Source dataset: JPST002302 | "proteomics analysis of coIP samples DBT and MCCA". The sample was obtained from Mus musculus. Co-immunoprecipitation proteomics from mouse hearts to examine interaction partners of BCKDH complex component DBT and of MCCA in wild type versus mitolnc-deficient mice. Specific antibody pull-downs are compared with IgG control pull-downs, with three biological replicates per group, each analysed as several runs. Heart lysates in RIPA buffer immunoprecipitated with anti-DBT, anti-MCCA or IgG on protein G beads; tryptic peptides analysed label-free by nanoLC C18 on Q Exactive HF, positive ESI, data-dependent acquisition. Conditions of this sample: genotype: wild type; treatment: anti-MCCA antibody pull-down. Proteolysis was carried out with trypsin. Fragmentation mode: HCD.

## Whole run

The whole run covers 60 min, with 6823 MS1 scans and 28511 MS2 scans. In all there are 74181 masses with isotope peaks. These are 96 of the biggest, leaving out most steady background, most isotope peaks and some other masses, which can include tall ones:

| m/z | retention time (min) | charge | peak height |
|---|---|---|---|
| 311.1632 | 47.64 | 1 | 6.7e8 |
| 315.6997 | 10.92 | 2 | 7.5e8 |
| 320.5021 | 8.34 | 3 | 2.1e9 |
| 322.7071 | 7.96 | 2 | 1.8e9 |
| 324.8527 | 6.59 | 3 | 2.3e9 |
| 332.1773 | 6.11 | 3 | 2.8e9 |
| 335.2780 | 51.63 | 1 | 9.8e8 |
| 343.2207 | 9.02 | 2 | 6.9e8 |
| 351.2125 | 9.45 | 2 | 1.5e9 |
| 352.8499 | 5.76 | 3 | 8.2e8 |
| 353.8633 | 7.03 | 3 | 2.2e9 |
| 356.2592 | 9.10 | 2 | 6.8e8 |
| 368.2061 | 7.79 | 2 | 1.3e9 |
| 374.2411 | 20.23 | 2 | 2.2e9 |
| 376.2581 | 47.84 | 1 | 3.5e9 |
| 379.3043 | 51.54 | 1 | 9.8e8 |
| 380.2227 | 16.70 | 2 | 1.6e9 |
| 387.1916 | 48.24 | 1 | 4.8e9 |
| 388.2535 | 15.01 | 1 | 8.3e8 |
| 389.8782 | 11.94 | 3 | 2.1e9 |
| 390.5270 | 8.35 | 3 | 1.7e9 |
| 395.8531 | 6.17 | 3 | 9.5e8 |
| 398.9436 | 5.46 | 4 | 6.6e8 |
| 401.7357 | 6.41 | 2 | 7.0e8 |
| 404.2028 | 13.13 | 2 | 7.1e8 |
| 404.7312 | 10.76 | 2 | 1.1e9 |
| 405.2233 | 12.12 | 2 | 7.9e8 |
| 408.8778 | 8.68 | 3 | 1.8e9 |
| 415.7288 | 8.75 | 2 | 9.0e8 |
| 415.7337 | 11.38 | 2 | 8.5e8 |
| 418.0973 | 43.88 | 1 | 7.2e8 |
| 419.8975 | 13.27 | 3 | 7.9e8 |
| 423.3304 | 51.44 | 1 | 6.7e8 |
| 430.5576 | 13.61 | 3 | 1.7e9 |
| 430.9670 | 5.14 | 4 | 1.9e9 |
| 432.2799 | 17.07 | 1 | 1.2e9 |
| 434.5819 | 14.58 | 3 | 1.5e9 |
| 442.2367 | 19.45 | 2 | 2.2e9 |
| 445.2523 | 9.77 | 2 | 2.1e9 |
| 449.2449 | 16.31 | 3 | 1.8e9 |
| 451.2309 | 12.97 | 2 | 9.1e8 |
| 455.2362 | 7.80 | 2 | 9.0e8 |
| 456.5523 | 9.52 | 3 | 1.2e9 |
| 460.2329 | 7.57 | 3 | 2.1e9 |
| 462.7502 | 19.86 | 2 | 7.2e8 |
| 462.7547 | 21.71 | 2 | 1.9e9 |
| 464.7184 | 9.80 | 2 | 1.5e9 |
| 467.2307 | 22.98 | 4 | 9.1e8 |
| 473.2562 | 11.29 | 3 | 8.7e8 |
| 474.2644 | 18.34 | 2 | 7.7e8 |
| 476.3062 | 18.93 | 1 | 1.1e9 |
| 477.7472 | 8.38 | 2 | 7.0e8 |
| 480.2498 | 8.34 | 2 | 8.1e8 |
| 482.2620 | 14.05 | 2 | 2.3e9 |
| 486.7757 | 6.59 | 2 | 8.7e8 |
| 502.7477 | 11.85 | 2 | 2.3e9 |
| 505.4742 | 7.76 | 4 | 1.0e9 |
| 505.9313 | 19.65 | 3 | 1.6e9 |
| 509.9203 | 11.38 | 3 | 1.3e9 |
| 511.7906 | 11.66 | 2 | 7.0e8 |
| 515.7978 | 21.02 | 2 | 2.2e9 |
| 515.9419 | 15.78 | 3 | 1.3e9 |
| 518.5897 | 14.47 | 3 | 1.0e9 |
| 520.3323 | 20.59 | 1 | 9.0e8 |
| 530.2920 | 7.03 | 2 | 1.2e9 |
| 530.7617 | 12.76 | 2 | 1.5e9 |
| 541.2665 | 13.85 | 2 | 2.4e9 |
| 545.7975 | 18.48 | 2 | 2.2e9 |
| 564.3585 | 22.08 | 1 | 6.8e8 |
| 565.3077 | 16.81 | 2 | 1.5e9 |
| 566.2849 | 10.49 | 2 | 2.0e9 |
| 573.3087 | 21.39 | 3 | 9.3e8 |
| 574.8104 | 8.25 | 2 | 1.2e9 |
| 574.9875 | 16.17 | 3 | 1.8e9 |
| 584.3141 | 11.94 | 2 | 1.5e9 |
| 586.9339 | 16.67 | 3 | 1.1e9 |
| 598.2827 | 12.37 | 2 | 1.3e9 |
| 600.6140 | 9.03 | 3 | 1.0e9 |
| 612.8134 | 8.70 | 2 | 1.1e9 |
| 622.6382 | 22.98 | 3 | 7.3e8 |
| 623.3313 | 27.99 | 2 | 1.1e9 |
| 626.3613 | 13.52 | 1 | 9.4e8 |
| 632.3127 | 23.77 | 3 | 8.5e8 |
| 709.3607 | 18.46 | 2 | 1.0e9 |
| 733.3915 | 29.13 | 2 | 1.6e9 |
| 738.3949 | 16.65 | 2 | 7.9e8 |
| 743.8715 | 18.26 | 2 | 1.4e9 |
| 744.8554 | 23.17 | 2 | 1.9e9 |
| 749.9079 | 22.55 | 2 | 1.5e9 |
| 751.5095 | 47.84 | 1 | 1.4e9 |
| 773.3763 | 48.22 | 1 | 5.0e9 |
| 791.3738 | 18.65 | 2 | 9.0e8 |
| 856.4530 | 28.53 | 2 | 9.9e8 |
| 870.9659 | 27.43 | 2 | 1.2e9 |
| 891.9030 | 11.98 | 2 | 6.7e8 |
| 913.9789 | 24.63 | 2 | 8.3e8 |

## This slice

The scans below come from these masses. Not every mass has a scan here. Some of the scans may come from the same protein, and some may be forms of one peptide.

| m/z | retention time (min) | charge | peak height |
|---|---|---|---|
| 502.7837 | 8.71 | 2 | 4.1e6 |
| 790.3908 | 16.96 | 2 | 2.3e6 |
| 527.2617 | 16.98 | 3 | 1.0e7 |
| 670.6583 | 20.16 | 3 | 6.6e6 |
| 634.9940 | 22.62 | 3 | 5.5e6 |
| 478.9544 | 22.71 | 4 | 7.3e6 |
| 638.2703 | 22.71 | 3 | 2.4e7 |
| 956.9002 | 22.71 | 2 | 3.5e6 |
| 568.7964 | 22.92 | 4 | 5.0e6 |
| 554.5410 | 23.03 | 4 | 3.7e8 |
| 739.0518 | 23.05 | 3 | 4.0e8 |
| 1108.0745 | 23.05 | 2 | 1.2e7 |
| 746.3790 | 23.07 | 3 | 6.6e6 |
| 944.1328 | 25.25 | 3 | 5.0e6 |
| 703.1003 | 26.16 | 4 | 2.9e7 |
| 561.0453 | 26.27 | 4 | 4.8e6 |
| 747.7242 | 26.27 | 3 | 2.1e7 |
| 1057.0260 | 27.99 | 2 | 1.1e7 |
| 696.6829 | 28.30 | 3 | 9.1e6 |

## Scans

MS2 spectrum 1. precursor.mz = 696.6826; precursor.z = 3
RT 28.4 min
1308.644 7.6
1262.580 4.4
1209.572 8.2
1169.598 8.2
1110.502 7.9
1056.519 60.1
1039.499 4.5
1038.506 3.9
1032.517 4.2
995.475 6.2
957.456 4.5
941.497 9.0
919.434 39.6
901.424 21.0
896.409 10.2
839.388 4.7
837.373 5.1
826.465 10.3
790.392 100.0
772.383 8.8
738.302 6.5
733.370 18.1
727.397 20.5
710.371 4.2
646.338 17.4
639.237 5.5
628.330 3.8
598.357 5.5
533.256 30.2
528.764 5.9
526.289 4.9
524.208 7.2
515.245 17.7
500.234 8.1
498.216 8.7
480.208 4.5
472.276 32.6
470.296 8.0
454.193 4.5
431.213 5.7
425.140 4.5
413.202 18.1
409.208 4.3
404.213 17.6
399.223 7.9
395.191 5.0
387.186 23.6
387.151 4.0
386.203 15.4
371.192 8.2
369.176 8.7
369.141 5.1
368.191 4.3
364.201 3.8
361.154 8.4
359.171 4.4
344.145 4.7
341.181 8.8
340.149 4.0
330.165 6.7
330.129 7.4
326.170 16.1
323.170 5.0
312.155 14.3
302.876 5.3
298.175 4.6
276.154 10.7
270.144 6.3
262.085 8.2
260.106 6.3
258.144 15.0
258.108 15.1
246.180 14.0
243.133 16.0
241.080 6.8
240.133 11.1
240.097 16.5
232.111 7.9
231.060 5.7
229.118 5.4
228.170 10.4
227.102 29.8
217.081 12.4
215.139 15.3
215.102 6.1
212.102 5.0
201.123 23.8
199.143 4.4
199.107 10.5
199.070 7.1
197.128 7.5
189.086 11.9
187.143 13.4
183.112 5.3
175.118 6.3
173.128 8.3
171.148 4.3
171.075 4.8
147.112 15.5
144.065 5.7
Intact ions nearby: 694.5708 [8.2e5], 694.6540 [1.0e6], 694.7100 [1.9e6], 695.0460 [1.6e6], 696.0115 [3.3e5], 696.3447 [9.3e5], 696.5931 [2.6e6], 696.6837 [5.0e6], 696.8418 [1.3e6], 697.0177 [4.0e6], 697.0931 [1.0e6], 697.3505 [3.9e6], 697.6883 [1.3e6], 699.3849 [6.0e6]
Peak labels: y7 = 790.392; b9 = 1056.519; y8 = 919.434; y4 = 533.256; int SL = 201.123; y3-17 = 387.186; y8-18 = 901.424; b6 = 727.397; y6 = 733.370; y4-18 = 515.245; y3 = 404.213; y5 = 646.338; int EQ-18 = 240.097; int LE = 243.133; y1 = 147.112; y3-18 = 386.203; int LE-28 = 215.139; int EQ = 258.108; y2-18 = 258.144; int SLE-18 = 312.155; y2 = 276.154; b2 = 228.170; b7 = 826.465; b8 = 941.497; y7-18 = 772.383; int SL-28 = 173.128; int LEQ = 371.192; b10 = 1169.598; int LEQQ[Deamidated] = 500.234; b4 = 470.296; int VDD = 330.129; int SLE = 330.165; int VD = 215.102; b9^2+ = 528.764; int DD = 231.060; b5 = 598.357; int Q[Deamidated]V = 229.118; int SL-18 = 183.112; int EQQ[Deamidated]-18 = 369.141; int Q[Deamidated]VD = 344.145; b9-17 = 1039.499; y11 = 1262.580; b6-17 = 710.371; y9 = 1032.517; int EQQ[Deamidated] = 387.151; b9-18 = 1038.506; b6^2+ = 364.201; y5-18 = 628.330
Putative peptide: VKLEQQ[Deamidated]VDDLEGSLEQEK
Estimated confidence: fairly high, 95%
Not ruled out: VKLEQ[Deamidated]QVDDLEGSLEQEK (very low, 5%)
Positional isomers that this scan does not fully resolve.

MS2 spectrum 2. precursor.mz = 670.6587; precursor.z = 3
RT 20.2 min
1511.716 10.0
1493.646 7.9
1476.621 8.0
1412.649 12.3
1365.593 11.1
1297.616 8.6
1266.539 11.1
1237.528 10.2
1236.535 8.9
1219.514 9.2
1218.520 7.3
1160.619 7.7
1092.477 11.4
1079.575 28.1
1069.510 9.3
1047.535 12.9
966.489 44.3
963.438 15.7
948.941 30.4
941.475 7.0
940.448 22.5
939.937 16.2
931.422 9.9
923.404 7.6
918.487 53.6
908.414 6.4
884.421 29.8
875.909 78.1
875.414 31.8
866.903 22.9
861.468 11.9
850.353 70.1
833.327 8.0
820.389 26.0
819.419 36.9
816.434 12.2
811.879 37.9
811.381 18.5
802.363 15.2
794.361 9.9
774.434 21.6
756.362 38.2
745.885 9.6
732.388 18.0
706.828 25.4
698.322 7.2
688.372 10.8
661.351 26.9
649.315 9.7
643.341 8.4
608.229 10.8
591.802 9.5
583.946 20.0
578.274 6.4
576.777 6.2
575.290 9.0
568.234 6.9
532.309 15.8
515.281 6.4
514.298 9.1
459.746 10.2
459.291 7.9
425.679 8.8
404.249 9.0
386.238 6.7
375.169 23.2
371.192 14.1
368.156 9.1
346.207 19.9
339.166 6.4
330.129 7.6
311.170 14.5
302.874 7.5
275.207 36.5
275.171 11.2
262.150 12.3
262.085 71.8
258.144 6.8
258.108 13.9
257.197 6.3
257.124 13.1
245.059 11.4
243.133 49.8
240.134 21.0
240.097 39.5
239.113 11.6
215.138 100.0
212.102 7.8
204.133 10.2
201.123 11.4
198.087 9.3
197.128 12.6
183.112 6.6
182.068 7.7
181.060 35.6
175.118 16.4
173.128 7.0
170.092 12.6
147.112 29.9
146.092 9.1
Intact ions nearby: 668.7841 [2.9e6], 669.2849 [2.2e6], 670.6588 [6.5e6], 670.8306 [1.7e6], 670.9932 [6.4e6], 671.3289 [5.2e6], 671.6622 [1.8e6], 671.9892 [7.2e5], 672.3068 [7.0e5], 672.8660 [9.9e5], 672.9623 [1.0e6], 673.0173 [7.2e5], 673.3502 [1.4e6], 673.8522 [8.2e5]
Peak labels: a2 = 215.138; y15-17^2+ = 875.909; b7 = 850.353; y8 = 918.487; b2 = 243.133; int EQ-18 = 240.097; y13^2+ = 756.362; y14-17^2+ = 811.879; y2 = 275.207; y15-18^2+ = 875.414; y16^2+ = 948.941; y1 = 147.112; y15^2+ = 884.421; y5 = 661.351; y14^2+ = 820.389; y12^2+ = 706.828; y6 = 774.434; y14-18^2+ = 811.381; y16-18^2+ = 939.937; y4 = 532.309; b8 = 963.438; b3 = 371.192; int EQ = 258.108; int QQ = 257.124; y9 = 1047.535; y12 = 1412.649; y7 = 861.468; b9 = 1092.477; int SL = 201.123; b11 13C = 1237.528; y8^2+ = 459.746; y13 = 1511.716; y11^2+ = 649.315; b11-17 = 1219.514; y4-18 = 514.298; y3 = 404.249; b11 = 1236.535; y11 = 1297.616; y5-18 = 643.341; b7-17 = 833.327; y10 = 1160.619; b11-18 = 1218.520; y12-17^2+ = 698.322; int SL-28 = 173.128; y4-17^2+ = 258.144; y3-18 = 386.238; int SL-18 = 183.112; y4-17 = 515.281; y2-18 = 257.197
Putative peptide: LEQQVDDLEGSLEQEKK with a sodium ion in place of a proton (+21.982 Da); the site is not settled
Estimated confidence: fairly high, 90%

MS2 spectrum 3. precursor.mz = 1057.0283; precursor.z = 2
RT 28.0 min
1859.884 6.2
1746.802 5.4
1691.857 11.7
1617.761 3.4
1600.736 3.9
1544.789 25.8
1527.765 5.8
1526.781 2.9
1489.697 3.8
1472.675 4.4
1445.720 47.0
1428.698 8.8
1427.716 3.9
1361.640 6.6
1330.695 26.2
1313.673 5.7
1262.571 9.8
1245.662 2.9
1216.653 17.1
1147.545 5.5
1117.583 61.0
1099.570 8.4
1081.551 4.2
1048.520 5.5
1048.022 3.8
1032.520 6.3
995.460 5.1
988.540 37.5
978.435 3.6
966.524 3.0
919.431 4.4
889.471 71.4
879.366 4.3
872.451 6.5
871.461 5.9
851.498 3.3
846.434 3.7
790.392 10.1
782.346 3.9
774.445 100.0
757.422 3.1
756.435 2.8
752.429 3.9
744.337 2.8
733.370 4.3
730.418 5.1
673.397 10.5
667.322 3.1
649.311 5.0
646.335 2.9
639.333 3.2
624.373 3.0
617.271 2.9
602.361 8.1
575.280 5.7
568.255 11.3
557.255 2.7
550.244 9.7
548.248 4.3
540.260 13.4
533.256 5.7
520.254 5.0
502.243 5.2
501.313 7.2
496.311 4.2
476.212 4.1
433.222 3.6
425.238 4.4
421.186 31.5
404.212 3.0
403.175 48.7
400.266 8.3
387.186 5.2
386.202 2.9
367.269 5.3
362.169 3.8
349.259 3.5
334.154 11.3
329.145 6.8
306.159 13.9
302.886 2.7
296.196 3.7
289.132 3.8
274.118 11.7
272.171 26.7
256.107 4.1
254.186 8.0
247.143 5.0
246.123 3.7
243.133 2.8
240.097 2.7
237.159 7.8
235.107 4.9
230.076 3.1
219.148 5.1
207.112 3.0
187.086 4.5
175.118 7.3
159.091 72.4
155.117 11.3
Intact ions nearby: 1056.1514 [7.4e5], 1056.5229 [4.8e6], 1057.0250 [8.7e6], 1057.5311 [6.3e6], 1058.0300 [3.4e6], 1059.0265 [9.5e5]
Relative to scan 1, this peptide measures about 25.02 Da heavier. The peaks in common include scan 1's y3, y4, y5, y6, y7, y8, y9 and y11. Shifted by that mass: scan 1's b6 to 752.429, b7 to 851.498, b8 to 966.524, b9 to 1081.551.
Peak labels: b15-18 = 1691.857; y7 = 790.392; y11 = 1262.571; b2 = 254.186; b2-17 = 237.159; y12 = 1361.640; y9 = 1032.520; y16 = 1859.884; y4 = 533.256; y10 = 1147.545; parent-17^2+ = 1048.520; y15 = 1746.802; b3 = 367.269; y3-17 = 387.186; y8 = 919.431; y13-17 = 1472.675; y6 = 733.370; b4 = 496.311; b9 = 1081.551; b6 = 752.429; y14-17 = 1600.736; y13 = 1489.697; parent-18^2+ = 1048.022; b3-18 = 349.259; y14 = 1617.761; b7 = 851.498; b8 = 966.524; b5 = 624.373; y3 = 404.212; y5 = 646.335; y3-18 = 386.202
Putative peptide: [Delta:H(2)C(2)]-VKLEQQVDDLEGSLEQEK
Estimated confidence: fairly high, 85%

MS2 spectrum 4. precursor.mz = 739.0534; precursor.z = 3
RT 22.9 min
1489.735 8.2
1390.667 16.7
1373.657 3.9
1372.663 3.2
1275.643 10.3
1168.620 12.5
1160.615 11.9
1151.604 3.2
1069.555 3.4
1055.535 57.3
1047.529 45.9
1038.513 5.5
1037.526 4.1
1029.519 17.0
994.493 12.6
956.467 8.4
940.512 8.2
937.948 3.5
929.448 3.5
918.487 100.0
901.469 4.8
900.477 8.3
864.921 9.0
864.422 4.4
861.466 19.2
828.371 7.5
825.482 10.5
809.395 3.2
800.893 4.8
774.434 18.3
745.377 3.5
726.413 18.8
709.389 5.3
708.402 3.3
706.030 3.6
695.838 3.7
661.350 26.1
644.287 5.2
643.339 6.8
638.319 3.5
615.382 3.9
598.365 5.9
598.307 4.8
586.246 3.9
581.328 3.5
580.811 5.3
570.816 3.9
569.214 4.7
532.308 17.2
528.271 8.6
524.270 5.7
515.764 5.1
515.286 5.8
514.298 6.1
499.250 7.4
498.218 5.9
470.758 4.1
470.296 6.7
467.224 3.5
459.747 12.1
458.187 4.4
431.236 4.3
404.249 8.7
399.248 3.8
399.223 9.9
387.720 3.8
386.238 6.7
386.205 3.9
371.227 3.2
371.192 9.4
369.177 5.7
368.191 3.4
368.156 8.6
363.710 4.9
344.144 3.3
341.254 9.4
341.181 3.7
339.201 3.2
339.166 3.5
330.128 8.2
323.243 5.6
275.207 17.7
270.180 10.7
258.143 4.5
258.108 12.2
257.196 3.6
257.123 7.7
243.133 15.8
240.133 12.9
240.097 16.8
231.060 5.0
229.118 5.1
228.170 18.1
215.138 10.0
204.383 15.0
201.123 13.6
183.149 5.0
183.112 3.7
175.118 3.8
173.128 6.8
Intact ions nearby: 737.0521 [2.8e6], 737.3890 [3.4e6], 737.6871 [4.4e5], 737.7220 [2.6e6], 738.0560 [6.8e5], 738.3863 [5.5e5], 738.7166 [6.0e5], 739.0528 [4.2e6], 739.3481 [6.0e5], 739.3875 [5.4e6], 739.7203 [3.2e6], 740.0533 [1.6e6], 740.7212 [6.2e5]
Compared with scan 2, the neutral mass is about 205.18 Da heavier. Recurring here: scan 2's y4, y5, y6, y7, y8, y8^2+, y9 and y10. Moved by the same mass: that scan's b7 to 1055.535 (b9 here), b8 to 1168.620 (b10 here).
Peak labels: y8 = 918.487; b9 = 1055.535; y9 = 1047.529; y5 = 661.350; y7 = 861.466; b6 = 726.413; y6 = 774.434; b2 = 228.170; y2 = 275.207; y4 = 532.308; y9-18 = 1029.519; int EQ-18 = 240.097; y12 = 1390.667; int LE = 243.133; int SL = 201.123; y17^2+ = 994.493; b10 = 1168.620; int EQ = 258.108; y8^2+ = 459.747; y10 = 1160.615; b7 = 825.482; y11 = 1275.643; int LE-28 = 215.138; int LEQ = 371.192; b3 = 341.254; y15-17^2+ = 864.921; y3 = 404.249; b9^2+ = 528.271; y8-18 = 900.477; int VDD = 330.128; b8 = 940.512; y13 = 1489.735; int QQ = 257.123; int LEQQ = 499.250; int SL-28 = 173.128; y5-18 = 643.339; y3-18 = 386.238; b4 = 470.296; y4-18 = 514.298; y4-17 = 515.286; y9^2+ = 524.270; b3-18 = 323.243; b9-17 = 1038.513; y10^2+ = 580.811; b6-17 = 709.389; int DL = 229.118; int DD = 231.060; b6^2+ = 363.710; y14-17^2+ = 800.893; y8-17 = 901.469; y4-17^2+ = 258.143; y15-18^2+ = 864.422; int QVDD = 458.187; y7^2+ = 431.236; b8^2+ = 470.758; b9-18 = 1037.526; y12-18 13C = 1373.657; int QEK = 386.205; y6^2+ = 387.720; int SL-18 = 183.112; y12^2+ = 695.838; y18^3+ = 706.030; y2-18 = 257.196; y16^2+ = 937.948; y11^2+ = 638.319; b5-17 = 581.328; y13^2+ = 745.377; int QEK-18 = 368.191; int DDL = 344.144; b6-18 = 708.402; y12-18 = 1372.663; y14^2+ = 809.395; int KLE = 371.227
Putative peptide: VKLEQQVDDLEGSLEQEKK
Estimated confidence: high, 99%

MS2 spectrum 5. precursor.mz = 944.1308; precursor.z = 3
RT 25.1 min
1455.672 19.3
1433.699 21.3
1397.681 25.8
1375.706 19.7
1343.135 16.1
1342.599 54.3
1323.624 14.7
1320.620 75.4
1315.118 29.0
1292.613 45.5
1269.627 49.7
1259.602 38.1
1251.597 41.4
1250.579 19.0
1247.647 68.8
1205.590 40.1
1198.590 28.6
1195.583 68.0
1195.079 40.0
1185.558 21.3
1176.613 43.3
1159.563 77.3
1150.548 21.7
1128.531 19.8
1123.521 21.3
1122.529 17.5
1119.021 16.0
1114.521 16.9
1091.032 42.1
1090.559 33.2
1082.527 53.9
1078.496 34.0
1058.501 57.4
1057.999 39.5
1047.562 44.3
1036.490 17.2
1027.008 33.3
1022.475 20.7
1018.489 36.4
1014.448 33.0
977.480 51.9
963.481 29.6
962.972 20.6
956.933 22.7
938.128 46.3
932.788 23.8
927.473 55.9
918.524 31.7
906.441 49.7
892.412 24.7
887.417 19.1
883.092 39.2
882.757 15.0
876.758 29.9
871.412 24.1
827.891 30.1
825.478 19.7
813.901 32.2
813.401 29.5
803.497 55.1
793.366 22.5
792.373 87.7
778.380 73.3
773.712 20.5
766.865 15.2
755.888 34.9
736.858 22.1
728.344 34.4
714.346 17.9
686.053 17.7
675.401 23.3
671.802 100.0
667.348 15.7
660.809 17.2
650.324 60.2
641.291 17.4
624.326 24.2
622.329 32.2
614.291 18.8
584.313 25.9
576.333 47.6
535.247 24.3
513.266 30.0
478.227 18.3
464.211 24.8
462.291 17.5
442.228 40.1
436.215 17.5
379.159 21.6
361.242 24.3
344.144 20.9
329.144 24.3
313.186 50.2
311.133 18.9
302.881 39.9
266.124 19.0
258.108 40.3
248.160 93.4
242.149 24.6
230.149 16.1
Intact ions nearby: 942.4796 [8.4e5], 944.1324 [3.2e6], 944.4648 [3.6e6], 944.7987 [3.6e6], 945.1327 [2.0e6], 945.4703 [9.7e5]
Peak labels: b12^2+ = 671.802; y2 = 248.160; b14^2+ = 792.373; y20^2+ = 1159.563; b7 = 778.380; y11 = 1247.647; y21^2+ 13C = 1195.583; b6 = 650.324; y7 = 803.497; b12 = 1342.599; y19-17^2+ = 1082.527; b9 = 977.480; b3 = 313.186; b8 = 906.441; y5 = 576.333; parent-18^3+ = 938.128; y9 = 1047.562; y10 = 1176.613; y19^2+ = 1091.032; int QE = 258.108; b4 = 442.228; b11 = 1205.590; y21^2+ = 1195.079; y23^3+ 13C = 883.092; y22^2+ = 1259.602; y18-17^2+ = 1018.489; b13^2+ = 728.344; b19^2+ = 1078.496; y18^2+ = 1027.008; b10 = 1090.559; b18^2+ = 1014.448; a6 = 622.329; y14^2+ 13C = 813.901; y8 = 918.524; b15^2+ = 827.891; b5 = 513.266; y17^2+ 13C = 963.481; y14^2+ = 813.401; y23-17^2+ = 1315.118; b16^2+ = 892.412; int LQ = 242.149; int QEA = 329.144; y3 = 361.242; y11^2+ = 624.326; y6 = 675.401; b17^2+ = 956.933; y20-18^2+ = 1150.548; int D[Cation:Na]LQ = 379.159; y17^2+ = 962.972; y12 = 1375.706; b13 = 1455.672; int HQ = 266.124; int QEA-18 = 311.133; y4 = 462.291; y2-18 = 230.149; b20-18^2+ = 1119.021; y23^3+ = 882.757; y23^2+ = 1323.624
Putative peptide: ALQEAHQQALDDLQAEEDKVNTLTK plus a sodium ion in place of a proton (+21.982 Da), site not determined
Estimated confidence: fairly high, 90%

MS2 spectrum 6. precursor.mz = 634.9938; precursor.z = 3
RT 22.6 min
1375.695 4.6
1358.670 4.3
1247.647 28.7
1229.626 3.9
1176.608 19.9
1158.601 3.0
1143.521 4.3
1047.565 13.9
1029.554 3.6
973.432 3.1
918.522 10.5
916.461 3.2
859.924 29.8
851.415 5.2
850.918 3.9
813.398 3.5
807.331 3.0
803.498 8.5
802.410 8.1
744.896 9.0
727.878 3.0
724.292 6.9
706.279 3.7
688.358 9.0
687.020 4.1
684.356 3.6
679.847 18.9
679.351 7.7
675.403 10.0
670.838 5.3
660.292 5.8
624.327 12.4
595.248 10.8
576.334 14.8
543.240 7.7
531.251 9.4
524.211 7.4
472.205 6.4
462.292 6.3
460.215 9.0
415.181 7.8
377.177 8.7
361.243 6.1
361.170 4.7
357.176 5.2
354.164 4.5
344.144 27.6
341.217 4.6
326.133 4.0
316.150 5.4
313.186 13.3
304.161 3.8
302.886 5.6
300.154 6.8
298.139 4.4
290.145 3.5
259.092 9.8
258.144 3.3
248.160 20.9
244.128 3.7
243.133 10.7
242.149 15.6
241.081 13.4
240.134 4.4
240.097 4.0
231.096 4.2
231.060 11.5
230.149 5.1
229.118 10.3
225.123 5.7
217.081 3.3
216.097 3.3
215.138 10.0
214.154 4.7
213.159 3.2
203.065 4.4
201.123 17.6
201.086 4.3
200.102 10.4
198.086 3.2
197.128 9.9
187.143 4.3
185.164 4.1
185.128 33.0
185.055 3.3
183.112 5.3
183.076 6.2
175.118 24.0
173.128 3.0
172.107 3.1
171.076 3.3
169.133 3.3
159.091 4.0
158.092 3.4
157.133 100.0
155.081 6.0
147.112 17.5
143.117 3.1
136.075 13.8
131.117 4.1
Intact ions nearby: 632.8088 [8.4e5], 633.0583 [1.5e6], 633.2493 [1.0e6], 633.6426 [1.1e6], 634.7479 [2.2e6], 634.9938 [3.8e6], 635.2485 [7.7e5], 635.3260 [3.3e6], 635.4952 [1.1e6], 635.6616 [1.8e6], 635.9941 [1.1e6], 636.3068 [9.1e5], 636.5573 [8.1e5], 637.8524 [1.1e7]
Compared with scan 5, the neutral mass is about 927.41 Da lighter. The peaks in common include that scan's y6, y7, y8, y9, y10, y11, y11^2+ and y12. Shifted by that mass, divided by the ion's charge: scan 5's b12 to 415.181 (b4 here), y23^2+ to 859.924 (y15^2+ here).
Peak labels: a2 = 157.133; b2 = 185.128; y15^2+ = 859.924; y11 = 1247.647; int LDD = 344.144; y2 = 248.160; y10 = 1176.608; y12-17^2+ = 679.847; int LD-28 = 201.123; y1 = 147.112; int LQ = 242.149; y5 = 576.334; y9 = 1047.565; int EE-18 = 241.081; int LQA = 313.186; y11^2+ = 624.327; int DD = 231.060; y8 = 918.522; int QA = 200.102; int LD = 229.118; int TL = 215.138; y6 = 675.403; int TL-18 = 197.128; int EE = 259.092; y12^2+ = 688.358; y13^2+ = 744.896; y7 = 803.498; y14^2+ = 802.410; b4 = 415.181; y12-18^2+ = 679.351; b3 = 300.154; int DDLQ = 472.205; y4 = 462.292; int AE-18 = 183.076; y3 = 361.243; int DLQ = 357.176; y15-17^2+ = 851.415; y2-18 = 230.149; int LQ-28 = 214.154; y12 = 1375.695; int DD-28 = 203.065; int TL-28 = 187.143; y12-17 = 1358.670; int AE = 201.086; int EE-28 = 231.096; y11-18 = 1229.626; y15-18^2+ = 850.918; int DK = 244.128; y9-18 = 1029.554; int NT = 216.097; y16^2+ = 916.461; int NT-18 = 198.086; int QA-28 = 172.107; y10-18 = 1158.601
Putative peptide: ALDDLQAEEDKVNTLTK
Estimated confidence: high, 99%

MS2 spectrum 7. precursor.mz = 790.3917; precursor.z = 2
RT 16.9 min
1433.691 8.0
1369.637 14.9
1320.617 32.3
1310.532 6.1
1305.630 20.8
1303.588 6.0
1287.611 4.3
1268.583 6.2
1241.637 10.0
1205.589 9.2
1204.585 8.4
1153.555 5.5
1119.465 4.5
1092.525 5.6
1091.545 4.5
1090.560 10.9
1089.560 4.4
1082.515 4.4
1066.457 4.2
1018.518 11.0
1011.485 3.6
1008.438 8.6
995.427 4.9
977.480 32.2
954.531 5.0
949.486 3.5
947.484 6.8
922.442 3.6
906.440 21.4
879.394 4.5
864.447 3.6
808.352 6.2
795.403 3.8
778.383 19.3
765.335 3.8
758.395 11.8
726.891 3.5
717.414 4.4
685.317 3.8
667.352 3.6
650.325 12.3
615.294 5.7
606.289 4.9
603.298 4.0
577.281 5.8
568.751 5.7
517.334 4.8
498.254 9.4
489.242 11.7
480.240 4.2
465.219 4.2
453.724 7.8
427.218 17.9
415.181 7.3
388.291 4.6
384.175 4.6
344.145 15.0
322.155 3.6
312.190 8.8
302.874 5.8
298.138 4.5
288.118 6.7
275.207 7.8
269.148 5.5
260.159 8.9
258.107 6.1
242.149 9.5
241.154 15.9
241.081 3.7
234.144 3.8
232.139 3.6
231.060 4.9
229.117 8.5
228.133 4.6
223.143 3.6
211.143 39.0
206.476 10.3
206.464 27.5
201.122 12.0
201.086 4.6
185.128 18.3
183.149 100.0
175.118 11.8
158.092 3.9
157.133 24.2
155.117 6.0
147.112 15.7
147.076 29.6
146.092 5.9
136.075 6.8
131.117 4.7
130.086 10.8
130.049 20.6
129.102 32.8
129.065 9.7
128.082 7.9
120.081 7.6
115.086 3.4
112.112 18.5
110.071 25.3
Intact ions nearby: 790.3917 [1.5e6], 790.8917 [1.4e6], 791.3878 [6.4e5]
Against scan 5, this peptide measures about 1250.60 Da lighter. Shared peaks include scan 5's b6, b7, b8, b9, b10 and b11.
Peak labels: b12 = 1320.617; b9 = 977.480; y1 = 147.076; immonium H = 110.071; a2 = 157.133; b8 = 906.440; y1-17 = 130.049; b7 = 778.383; b2 = 185.128; int LDD = 344.145; b6 = 650.325; b9^2+ = 489.242; b10 = 1090.560; y1-18 = 129.065; y2-18 = 242.149; b11 = 1205.589; y2 = 260.159; b13 = 1433.691; b8^2+ = 453.724; int ALDD = 415.181; b12-17 = 1303.588; int AHQQ = 465.219; b9-18^2+ = 480.240; y5 = 603.298; a9 = 949.486
Putative peptide: ALQEAHQQALDDLQ
Estimated confidence: high, 99%

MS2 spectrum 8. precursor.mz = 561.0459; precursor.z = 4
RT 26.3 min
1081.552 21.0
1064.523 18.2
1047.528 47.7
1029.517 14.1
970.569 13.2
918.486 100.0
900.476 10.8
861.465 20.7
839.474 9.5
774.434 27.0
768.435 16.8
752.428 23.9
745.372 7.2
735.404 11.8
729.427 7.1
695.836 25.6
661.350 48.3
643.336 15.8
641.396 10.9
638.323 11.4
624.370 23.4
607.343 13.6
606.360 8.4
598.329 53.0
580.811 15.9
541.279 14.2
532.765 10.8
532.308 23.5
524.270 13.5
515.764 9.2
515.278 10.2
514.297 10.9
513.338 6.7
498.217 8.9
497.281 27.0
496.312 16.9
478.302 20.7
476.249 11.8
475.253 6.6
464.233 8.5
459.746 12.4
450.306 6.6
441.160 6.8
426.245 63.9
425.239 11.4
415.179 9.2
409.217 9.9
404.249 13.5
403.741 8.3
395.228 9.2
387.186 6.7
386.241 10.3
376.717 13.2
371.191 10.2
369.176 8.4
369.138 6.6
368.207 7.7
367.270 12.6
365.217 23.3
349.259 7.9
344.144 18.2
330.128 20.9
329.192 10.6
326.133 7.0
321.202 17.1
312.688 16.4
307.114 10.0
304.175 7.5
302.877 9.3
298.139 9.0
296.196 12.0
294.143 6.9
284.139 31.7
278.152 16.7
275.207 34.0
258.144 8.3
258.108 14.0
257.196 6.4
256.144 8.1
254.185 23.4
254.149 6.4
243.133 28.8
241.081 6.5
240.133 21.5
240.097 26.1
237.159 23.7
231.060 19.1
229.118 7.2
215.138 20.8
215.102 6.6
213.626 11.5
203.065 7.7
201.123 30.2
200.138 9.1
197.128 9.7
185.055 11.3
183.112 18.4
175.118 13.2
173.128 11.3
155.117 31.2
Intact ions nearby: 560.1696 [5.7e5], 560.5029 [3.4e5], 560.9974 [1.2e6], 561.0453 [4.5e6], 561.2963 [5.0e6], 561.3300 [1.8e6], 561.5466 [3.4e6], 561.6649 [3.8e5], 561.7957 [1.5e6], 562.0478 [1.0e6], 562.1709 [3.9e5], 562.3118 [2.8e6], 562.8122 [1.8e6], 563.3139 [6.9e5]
Compared with scan 4, the neutral mass is about 26.02 Da heavier. Shared peaks include scan 4's y8, y8^2+, y9, y9^2+, y10^2+, y11^2+, y12^2+ and y13^2+. Moved by the same mass, divided by the ion's charge: scan 4's b2 to 254.185, b3 to 367.270, b4 to 496.312, b6 to 752.428, b6^2+ to 376.717.
Peak labels: y8 = 918.486; y5 = 661.350; y9 = 1047.528; y2 = 275.207; int SL = 201.123; int LE = 243.133; y6 = 774.434; int EQ-18 = 240.097; y12^2+ = 695.836; b6 = 752.428; b2-17 = 237.159; y4 = 532.308; b2 = 254.185; b5 = 624.370; b9 = 1081.552; int VDD = 330.128; int LE-28 = 215.138; y7 = 861.465; b4-18 = 478.302; int DD = 231.060; int SL-18 = 183.112; int DDL = 344.144; b9-17 = 1064.523; b4 = 496.312; b5^2+ = 312.688; y10^2+ = 580.811; y5-18 = 643.336; b9^2+ = 541.279; y9-18 = 1029.517; int EQ = 258.108; b5-17 = 607.343; y9^2+ = 524.270; y3 = 404.249; b6^2+ = 376.717; b3 = 367.270; y8^2+ = 459.746; b6-17 = 735.404; y11^2+ = 638.323; int SL-28 = 173.128; y4-18 = 514.297; y8-18 = 900.476; b9-17^2+ = 532.765; y3-18 = 386.241; int LEQ = 371.191; y4-17 = 515.278; int DLEG = 415.179; b5-18 = 606.360; y4-17^2+ = 258.144; b3-18 = 349.259; b6-17^2+ = 368.207; int DD-28 = 203.065; b5-17^2+ = 304.175; y13^2+ = 745.372; int DL = 229.118; int LEGS = 387.186; int VD = 215.102; b8-17^2+ = 475.253; y2-18 = 257.196
Putative peptide: [Delta:H(2)C(2)]-VKLEQQVDDLEGSLEQEKK
Estimated confidence: fairly high, 85%

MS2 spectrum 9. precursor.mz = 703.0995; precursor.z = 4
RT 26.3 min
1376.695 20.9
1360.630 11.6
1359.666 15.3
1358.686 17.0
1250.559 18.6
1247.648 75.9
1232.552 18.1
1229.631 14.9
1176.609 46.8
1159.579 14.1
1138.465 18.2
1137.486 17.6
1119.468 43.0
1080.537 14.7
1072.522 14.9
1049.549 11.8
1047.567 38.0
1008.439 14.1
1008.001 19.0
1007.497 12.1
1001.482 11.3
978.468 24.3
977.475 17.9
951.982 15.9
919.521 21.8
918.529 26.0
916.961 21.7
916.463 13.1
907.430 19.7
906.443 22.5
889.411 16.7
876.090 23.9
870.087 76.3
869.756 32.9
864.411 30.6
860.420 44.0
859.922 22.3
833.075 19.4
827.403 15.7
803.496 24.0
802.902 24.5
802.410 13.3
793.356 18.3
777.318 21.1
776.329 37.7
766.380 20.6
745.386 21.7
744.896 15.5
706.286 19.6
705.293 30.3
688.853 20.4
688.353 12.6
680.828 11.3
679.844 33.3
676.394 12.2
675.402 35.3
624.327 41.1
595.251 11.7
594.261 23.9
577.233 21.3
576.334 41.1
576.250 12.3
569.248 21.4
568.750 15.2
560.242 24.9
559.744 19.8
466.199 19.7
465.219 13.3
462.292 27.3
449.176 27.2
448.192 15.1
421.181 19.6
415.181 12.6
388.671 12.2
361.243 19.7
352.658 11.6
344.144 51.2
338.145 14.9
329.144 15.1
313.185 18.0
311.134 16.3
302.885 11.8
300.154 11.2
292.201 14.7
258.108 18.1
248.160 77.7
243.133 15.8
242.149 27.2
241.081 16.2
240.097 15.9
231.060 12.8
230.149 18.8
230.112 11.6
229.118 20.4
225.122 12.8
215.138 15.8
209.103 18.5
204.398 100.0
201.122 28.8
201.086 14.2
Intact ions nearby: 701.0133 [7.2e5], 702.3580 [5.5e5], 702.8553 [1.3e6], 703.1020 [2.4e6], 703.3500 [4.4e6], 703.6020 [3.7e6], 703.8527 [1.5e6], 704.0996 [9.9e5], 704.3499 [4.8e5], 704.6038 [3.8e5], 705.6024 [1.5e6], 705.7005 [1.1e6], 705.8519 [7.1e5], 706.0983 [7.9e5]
Peak labels: y2 = 248.160; y11 = 1247.648; int LDD = 344.144; y10 = 1176.609; y15^2+ 13C = 860.420; y5 = 576.334; y11^2+ = 624.327; y9 = 1047.567; y6 = 675.402; y12-17^2+ = 679.844; y4 = 462.292; y8 = 918.529; b9 = 978.468; y7 = 803.496; y15^2+ = 859.922; y16^2+ 13C = 916.961; y20^3+ = 766.380; y12^2+ 13C = 688.853; y3 = 361.243; b8 = 907.430; y22^3+ = 833.075; y18-17^2+ 13C = 1008.001; y2-18 = 230.149; b3 = 313.185; y12-17 = 1358.686; b8-18 = 889.411; int QEA-18 = 311.134; y17^2+ = 951.982; y13^2+ = 744.896; int QEA = 329.144; int EAH = 338.145; y11-18 = 1229.631; y19^2+ = 1080.537; y10-17 = 1159.579; y14^2+ = 802.410; y16^2+ = 916.463; y12^2+ = 688.353; int ALDD = 415.181; y18-17^2+ = 1007.497; int ALD = 300.154
Putative peptide: ALQEAHQ[Deamidated]QALDDLQAEEDKVNTLTK
Estimated confidence: very low, 35%
Not ruled out: ALQEAHQQ[Deamidated]ALDDLQAEEDKVNTLTK (very low, 35%); ALQEAHQQALDDLQ[Deamidated]AEEDKVNTLTK (very low, 15%); ALQEAHQQALDDLQAEEDKVNTLTK as its M+1 isotope (very low, 10%)

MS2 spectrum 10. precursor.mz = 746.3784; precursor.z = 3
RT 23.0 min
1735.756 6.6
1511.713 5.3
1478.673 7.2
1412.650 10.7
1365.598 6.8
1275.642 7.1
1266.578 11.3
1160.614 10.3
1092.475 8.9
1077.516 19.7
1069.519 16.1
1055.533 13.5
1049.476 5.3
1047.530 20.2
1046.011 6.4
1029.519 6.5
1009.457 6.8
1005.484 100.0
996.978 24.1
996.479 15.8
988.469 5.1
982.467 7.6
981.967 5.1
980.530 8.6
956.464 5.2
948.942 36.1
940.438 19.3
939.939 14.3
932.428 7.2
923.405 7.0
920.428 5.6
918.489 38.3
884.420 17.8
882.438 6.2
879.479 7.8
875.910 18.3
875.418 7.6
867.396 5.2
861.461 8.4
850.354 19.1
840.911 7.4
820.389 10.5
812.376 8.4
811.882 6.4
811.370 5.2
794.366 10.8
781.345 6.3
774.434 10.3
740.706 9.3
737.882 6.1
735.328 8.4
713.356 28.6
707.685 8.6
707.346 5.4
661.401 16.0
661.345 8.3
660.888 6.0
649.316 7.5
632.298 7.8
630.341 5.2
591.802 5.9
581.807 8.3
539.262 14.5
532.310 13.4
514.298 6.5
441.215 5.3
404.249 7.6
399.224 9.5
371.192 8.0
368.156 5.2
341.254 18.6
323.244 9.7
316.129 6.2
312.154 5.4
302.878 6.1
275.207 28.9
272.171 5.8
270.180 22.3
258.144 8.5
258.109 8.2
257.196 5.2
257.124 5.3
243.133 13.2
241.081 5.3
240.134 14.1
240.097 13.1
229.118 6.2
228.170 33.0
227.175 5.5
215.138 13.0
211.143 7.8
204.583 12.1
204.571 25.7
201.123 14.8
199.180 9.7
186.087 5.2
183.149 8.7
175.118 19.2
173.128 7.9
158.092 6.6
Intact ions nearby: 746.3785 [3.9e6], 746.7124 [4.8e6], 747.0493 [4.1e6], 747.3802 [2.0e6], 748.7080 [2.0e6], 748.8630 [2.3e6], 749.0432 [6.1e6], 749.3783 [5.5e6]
Against scan 4, this peptide measures about 21.97 Da heavier. The peaks in common include scan 4's y3, y4, y5, y6, y7, y8, y9 and y10. Shifted by that mass, divided by the ion's charge: that scan's b9 to 1077.516, b9^2+ to 539.262, y11^2+ to 649.316, y12 to 1412.650, y13 to 1511.713.
Peak labels: y17^2+ = 1005.484; y8 = 918.489; y16^2+ = 948.942; b2 = 228.170; y2 = 275.207; y18^3+ = 713.356; y17-17^2+ = 996.978; y9 = 1047.530; b9 = 1077.516; y16-18^2+ 13C = 940.438; b3 = 341.254; y15-17^2+ = 875.910; y15^2+ = 884.420; y17-18^2+ = 996.479; int SL = 201.123; b9^2+ = 539.262; y16-18^2+ = 939.939; y4 = 532.310; int LE = 243.133; int EQ-18 = 240.097; int LE-28 = 215.138; y12 = 1412.650; y14^2+ = 820.389; y10 = 1160.614; y6 = 774.434; b3-18 = 323.244; parent-17^3+ = 740.706; y4-17^2+ = 258.144; y7 = 861.461; y5 = 661.345; int EQ = 258.109; int LEQ = 371.192; int SL-28 = 173.128; b2-17 = 211.143; y15-18^2+ = 875.418; y3 = 404.249; b17^2+ 13C = 982.467; y11^2+ = 649.316; y4-18 = 514.298; y9-18 = 1029.519; y14-17^2+ = 811.882; b18^2+ = 1046.011; y13 = 1511.713; int QQ = 257.124; y2-18 = 257.196; b17^2+ = 981.967
Putative peptide: VKLEQQVDDLEGSLEQEKK + a sodium ion in place of a proton (+21.982 Da) (site open)
Estimated confidence: fairly high, 90%

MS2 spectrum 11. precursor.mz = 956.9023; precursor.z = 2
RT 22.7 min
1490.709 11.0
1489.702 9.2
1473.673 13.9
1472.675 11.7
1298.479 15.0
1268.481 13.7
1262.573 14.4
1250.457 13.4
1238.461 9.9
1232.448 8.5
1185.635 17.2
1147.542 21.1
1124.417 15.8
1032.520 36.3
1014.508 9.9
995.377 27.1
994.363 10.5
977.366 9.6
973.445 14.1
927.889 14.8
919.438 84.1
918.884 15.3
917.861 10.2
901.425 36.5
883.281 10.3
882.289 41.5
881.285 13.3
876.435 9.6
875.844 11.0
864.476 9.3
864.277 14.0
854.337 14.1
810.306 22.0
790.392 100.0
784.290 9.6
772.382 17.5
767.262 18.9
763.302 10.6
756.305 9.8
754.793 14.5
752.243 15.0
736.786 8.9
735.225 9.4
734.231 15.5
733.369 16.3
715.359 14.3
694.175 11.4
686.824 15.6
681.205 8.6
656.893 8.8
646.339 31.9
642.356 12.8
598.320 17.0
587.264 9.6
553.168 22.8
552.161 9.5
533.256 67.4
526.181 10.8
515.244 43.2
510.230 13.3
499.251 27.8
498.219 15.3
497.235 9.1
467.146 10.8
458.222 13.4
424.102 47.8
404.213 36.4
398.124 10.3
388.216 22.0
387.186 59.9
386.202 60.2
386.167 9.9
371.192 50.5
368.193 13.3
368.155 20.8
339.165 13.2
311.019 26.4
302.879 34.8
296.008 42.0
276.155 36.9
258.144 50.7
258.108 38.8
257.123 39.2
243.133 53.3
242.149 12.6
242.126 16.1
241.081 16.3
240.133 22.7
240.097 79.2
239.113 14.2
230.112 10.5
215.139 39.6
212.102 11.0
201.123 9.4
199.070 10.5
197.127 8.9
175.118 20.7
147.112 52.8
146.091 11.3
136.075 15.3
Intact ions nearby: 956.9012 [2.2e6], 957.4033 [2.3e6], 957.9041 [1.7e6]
Relative to scan 1, this peptide measures about 175.24 Da lighter. The peaks in common include that scan's y3, y4, y5, y6, y7, y8, y9 and y11. Moved by the same mass: scan 1's b6 to 552.161 (b4 here), b9 to 881.285 (b7 here), b10 to 994.363 (b8 here).
Peak labels: y7 = 790.392; y8 = 919.438; int EQ-18 = 240.097; y4 = 533.256; y3-18 = 386.202; y3-17 = 387.186; int LE = 243.133; y1 = 147.112; y2-18 = 258.144; int LEQ = 371.192; b3 = 424.102; y4-18 = 515.244; int LE-28 = 215.139; int QQ = 257.123; int EQ = 258.108; y2 = 276.155; y8-18 = 901.425; y3 = 404.213; y9 = 1032.520; y5 = 646.339; int E[Cation:Fe]Q = 311.019; y10 = 1147.542; y7-18 = 772.382; y6 = 733.369; y11 = 1262.573; y6-18 = 715.359; y13-17 13C = 1473.673; int SLEQ = 458.222; b7 = 881.285; y13-17 = 1472.675; y13 13C = 1490.709; int EQ-28 = 230.112; b8 = 994.363; y9-18 = 1014.508; b4 = 552.161; int SL = 201.123; y13 = 1489.702
Putative peptide: LEQQVDDLEGSLEQEK, carrying an iron(III) ion in place of three protons (+52.911 Da) at an undetermined site
Estimated confidence: fairly high, 90%

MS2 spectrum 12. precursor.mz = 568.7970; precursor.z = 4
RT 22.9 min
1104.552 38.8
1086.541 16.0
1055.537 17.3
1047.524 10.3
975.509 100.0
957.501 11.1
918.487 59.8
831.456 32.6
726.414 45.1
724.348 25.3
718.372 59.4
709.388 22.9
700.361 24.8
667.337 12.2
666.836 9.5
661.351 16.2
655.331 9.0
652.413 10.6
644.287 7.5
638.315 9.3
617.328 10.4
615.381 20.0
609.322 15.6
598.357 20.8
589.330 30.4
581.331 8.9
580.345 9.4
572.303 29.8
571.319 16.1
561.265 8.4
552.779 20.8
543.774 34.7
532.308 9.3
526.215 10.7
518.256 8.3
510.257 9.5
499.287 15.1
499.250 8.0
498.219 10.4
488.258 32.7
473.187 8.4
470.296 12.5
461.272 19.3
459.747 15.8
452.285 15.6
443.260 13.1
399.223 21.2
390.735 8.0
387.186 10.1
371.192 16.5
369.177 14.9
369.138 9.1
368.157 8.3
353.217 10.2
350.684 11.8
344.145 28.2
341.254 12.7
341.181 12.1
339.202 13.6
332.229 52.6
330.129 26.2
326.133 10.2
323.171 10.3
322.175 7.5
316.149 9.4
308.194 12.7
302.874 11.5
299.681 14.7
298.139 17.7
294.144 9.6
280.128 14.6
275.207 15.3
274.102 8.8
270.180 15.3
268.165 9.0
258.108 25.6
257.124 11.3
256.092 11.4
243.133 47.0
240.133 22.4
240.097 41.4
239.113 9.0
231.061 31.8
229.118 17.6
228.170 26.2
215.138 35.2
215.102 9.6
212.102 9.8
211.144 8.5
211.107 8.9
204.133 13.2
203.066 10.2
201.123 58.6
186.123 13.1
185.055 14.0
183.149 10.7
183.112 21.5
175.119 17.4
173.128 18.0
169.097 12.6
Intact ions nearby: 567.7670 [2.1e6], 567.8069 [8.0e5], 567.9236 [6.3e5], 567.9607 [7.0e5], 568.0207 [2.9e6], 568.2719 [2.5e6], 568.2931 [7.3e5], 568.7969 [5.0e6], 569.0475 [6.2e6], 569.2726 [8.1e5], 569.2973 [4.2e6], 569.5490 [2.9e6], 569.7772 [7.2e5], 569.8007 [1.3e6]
Peak labels: y8 = 975.509; y7 = 918.487; y5 = 718.372; int SL = 201.123; y2 = 332.229; int LE = 243.133; b6 = 726.414; int EQ-18 = 240.097; y9 = 1104.552; int LE-28 = 215.138; y9-18^2+ = 543.774; y8^2+ = 488.258; y6 = 831.456; int DD = 231.061; y4 = 589.330; y4-17 = 572.303; int DDL = 344.145; b2 = 228.170; int VDD = 330.129; int EQ = 258.108; y12^2+ = 724.348; y5-18 = 700.361; b6-17 = 709.388; int SL-18 = 183.112; y9^2+ = 552.779; b5 = 598.357; y3 = 461.272; int SL-28 = 173.128; int DL = 229.118; b9 = 1055.537; int LEQ = 371.192; y4-18 = 571.319; y9-18 = 1086.541; y7^2+ = 459.747; b4-18 = 452.285; y10^2+ = 609.322; int KLEQ = 499.287; b5^2+ = 299.681; y1 = 204.133; y1-18 = 186.123; y3-18 = 443.260; b3 = 341.254; b4 = 470.296; y11^2+ 13C = 667.337; y5-18^2+ = 350.684; int EGS-18 = 256.092; int QQ = 257.124; y8-18 = 957.501; int DD-28 = 203.066; int LEGS = 387.186; int VD = 215.102; y11^2+ = 666.836; b5-18 = 580.345; b5-17 = 581.331; int EGS = 274.102; b2-17 = 211.144; int DDLE = 473.187; int LEQQ = 499.250
Putative peptide: VKLEQQVDDLEGSLEQEKK[Carbamidomethyl]
Estimated confidence: low, 45%
Not ruled out: VKLEQQVDDLEGSLEQEK[Carbamidomethyl]K (very low, 25%)
Positional isomers that this scan does not fully resolve.

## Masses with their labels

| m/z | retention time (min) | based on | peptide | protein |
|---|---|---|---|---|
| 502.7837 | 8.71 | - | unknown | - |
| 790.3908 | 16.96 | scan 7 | ALQEAHQQALDDLQ | Myh6 (or a close relative) |
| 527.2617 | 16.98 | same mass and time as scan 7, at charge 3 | ALQEAHQQALDDLQ | Myh6 (or a close relative) |
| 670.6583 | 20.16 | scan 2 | LEQQVDDLEGSLEQEKK with a sodium ion in place of a proton (+21.982 Da); the site is not settled | Myh6 (or a close relative) |
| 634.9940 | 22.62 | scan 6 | ALDDLQAEEDKVNTLTK | Myh6 (or a close relative) |
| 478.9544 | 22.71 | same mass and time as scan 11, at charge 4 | LEQQVDDLEGSLEQEK with an iron(III) ion in place of three protons (+52.911 Da); the site is not settled | Myh6 (or a close relative) |
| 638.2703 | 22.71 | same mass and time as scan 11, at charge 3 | LEQQVDDLEGSLEQEK + an iron(III) ion in place of three protons (+52.911 Da) (site open) | Myh6 (or a close relative) |
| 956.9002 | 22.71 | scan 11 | LEQQVDDLEGSLEQEK + an iron(III) ion in place of three protons (+52.911 Da) (site open) | Myh6 (or a close relative) |
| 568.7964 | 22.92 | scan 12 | VKLEQQVDDLEGSLEQEKK[Carbamidomethyl] (only a guess) | Myh6 (or a close relative), if the peptide is right |
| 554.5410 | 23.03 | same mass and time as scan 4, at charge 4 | VKLEQQVDDLEGSLEQEKK | Myh6 (or a close relative) |
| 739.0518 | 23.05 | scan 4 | VKLEQQVDDLEGSLEQEKK | Myh6 (or a close relative) |
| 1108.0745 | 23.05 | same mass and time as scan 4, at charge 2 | VKLEQQVDDLEGSLEQEKK | Myh6 (or a close relative) |
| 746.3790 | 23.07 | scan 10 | VKLEQQVDDLEGSLEQEKK + a sodium ion in place of a proton (+21.982 Da) (site open) | Myh6 (or a close relative) |
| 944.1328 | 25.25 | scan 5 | ALQEAHQQALDDLQAEEDKVNTLTK with a sodium ion in place of a proton (+21.982 Da); the site is not settled | Myh6 (or a close relative) |
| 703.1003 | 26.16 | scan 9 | ALQEAHQ[Deamidated]QALDDLQAEEDKVNTLTK (modification uncertain) | Myh6 (or a close relative) |
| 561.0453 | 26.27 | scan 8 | [Delta:H(2)C(2)]-VKLEQQVDDLEGSLEQEKK | Myh6 (or a close relative) |
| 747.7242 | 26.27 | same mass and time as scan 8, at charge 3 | [Delta:H(2)C(2)]-VKLEQQVDDLEGSLEQEKK | Myh6 (or a close relative) |
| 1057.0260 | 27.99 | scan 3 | [Delta:H(2)C(2)]-VKLEQQVDDLEGSLEQEK | Myh6 (or a close relative) |
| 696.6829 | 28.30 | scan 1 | VKLEQQ[Deamidated]VDDLEGSLEQEK (site uncertain) | Myh6 (or a close relative) |

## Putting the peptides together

- Scans 1, 2, 3, 4, 5, 6, 7, 8, 9, 10 and 11: 7 peptides of Myosin-6 (Myh6, Q02566). These scans cover residues 1000-1024 and 1027-1045 of its 1938 residues. Each could also come from a close relative. Scan 12 may belong here too.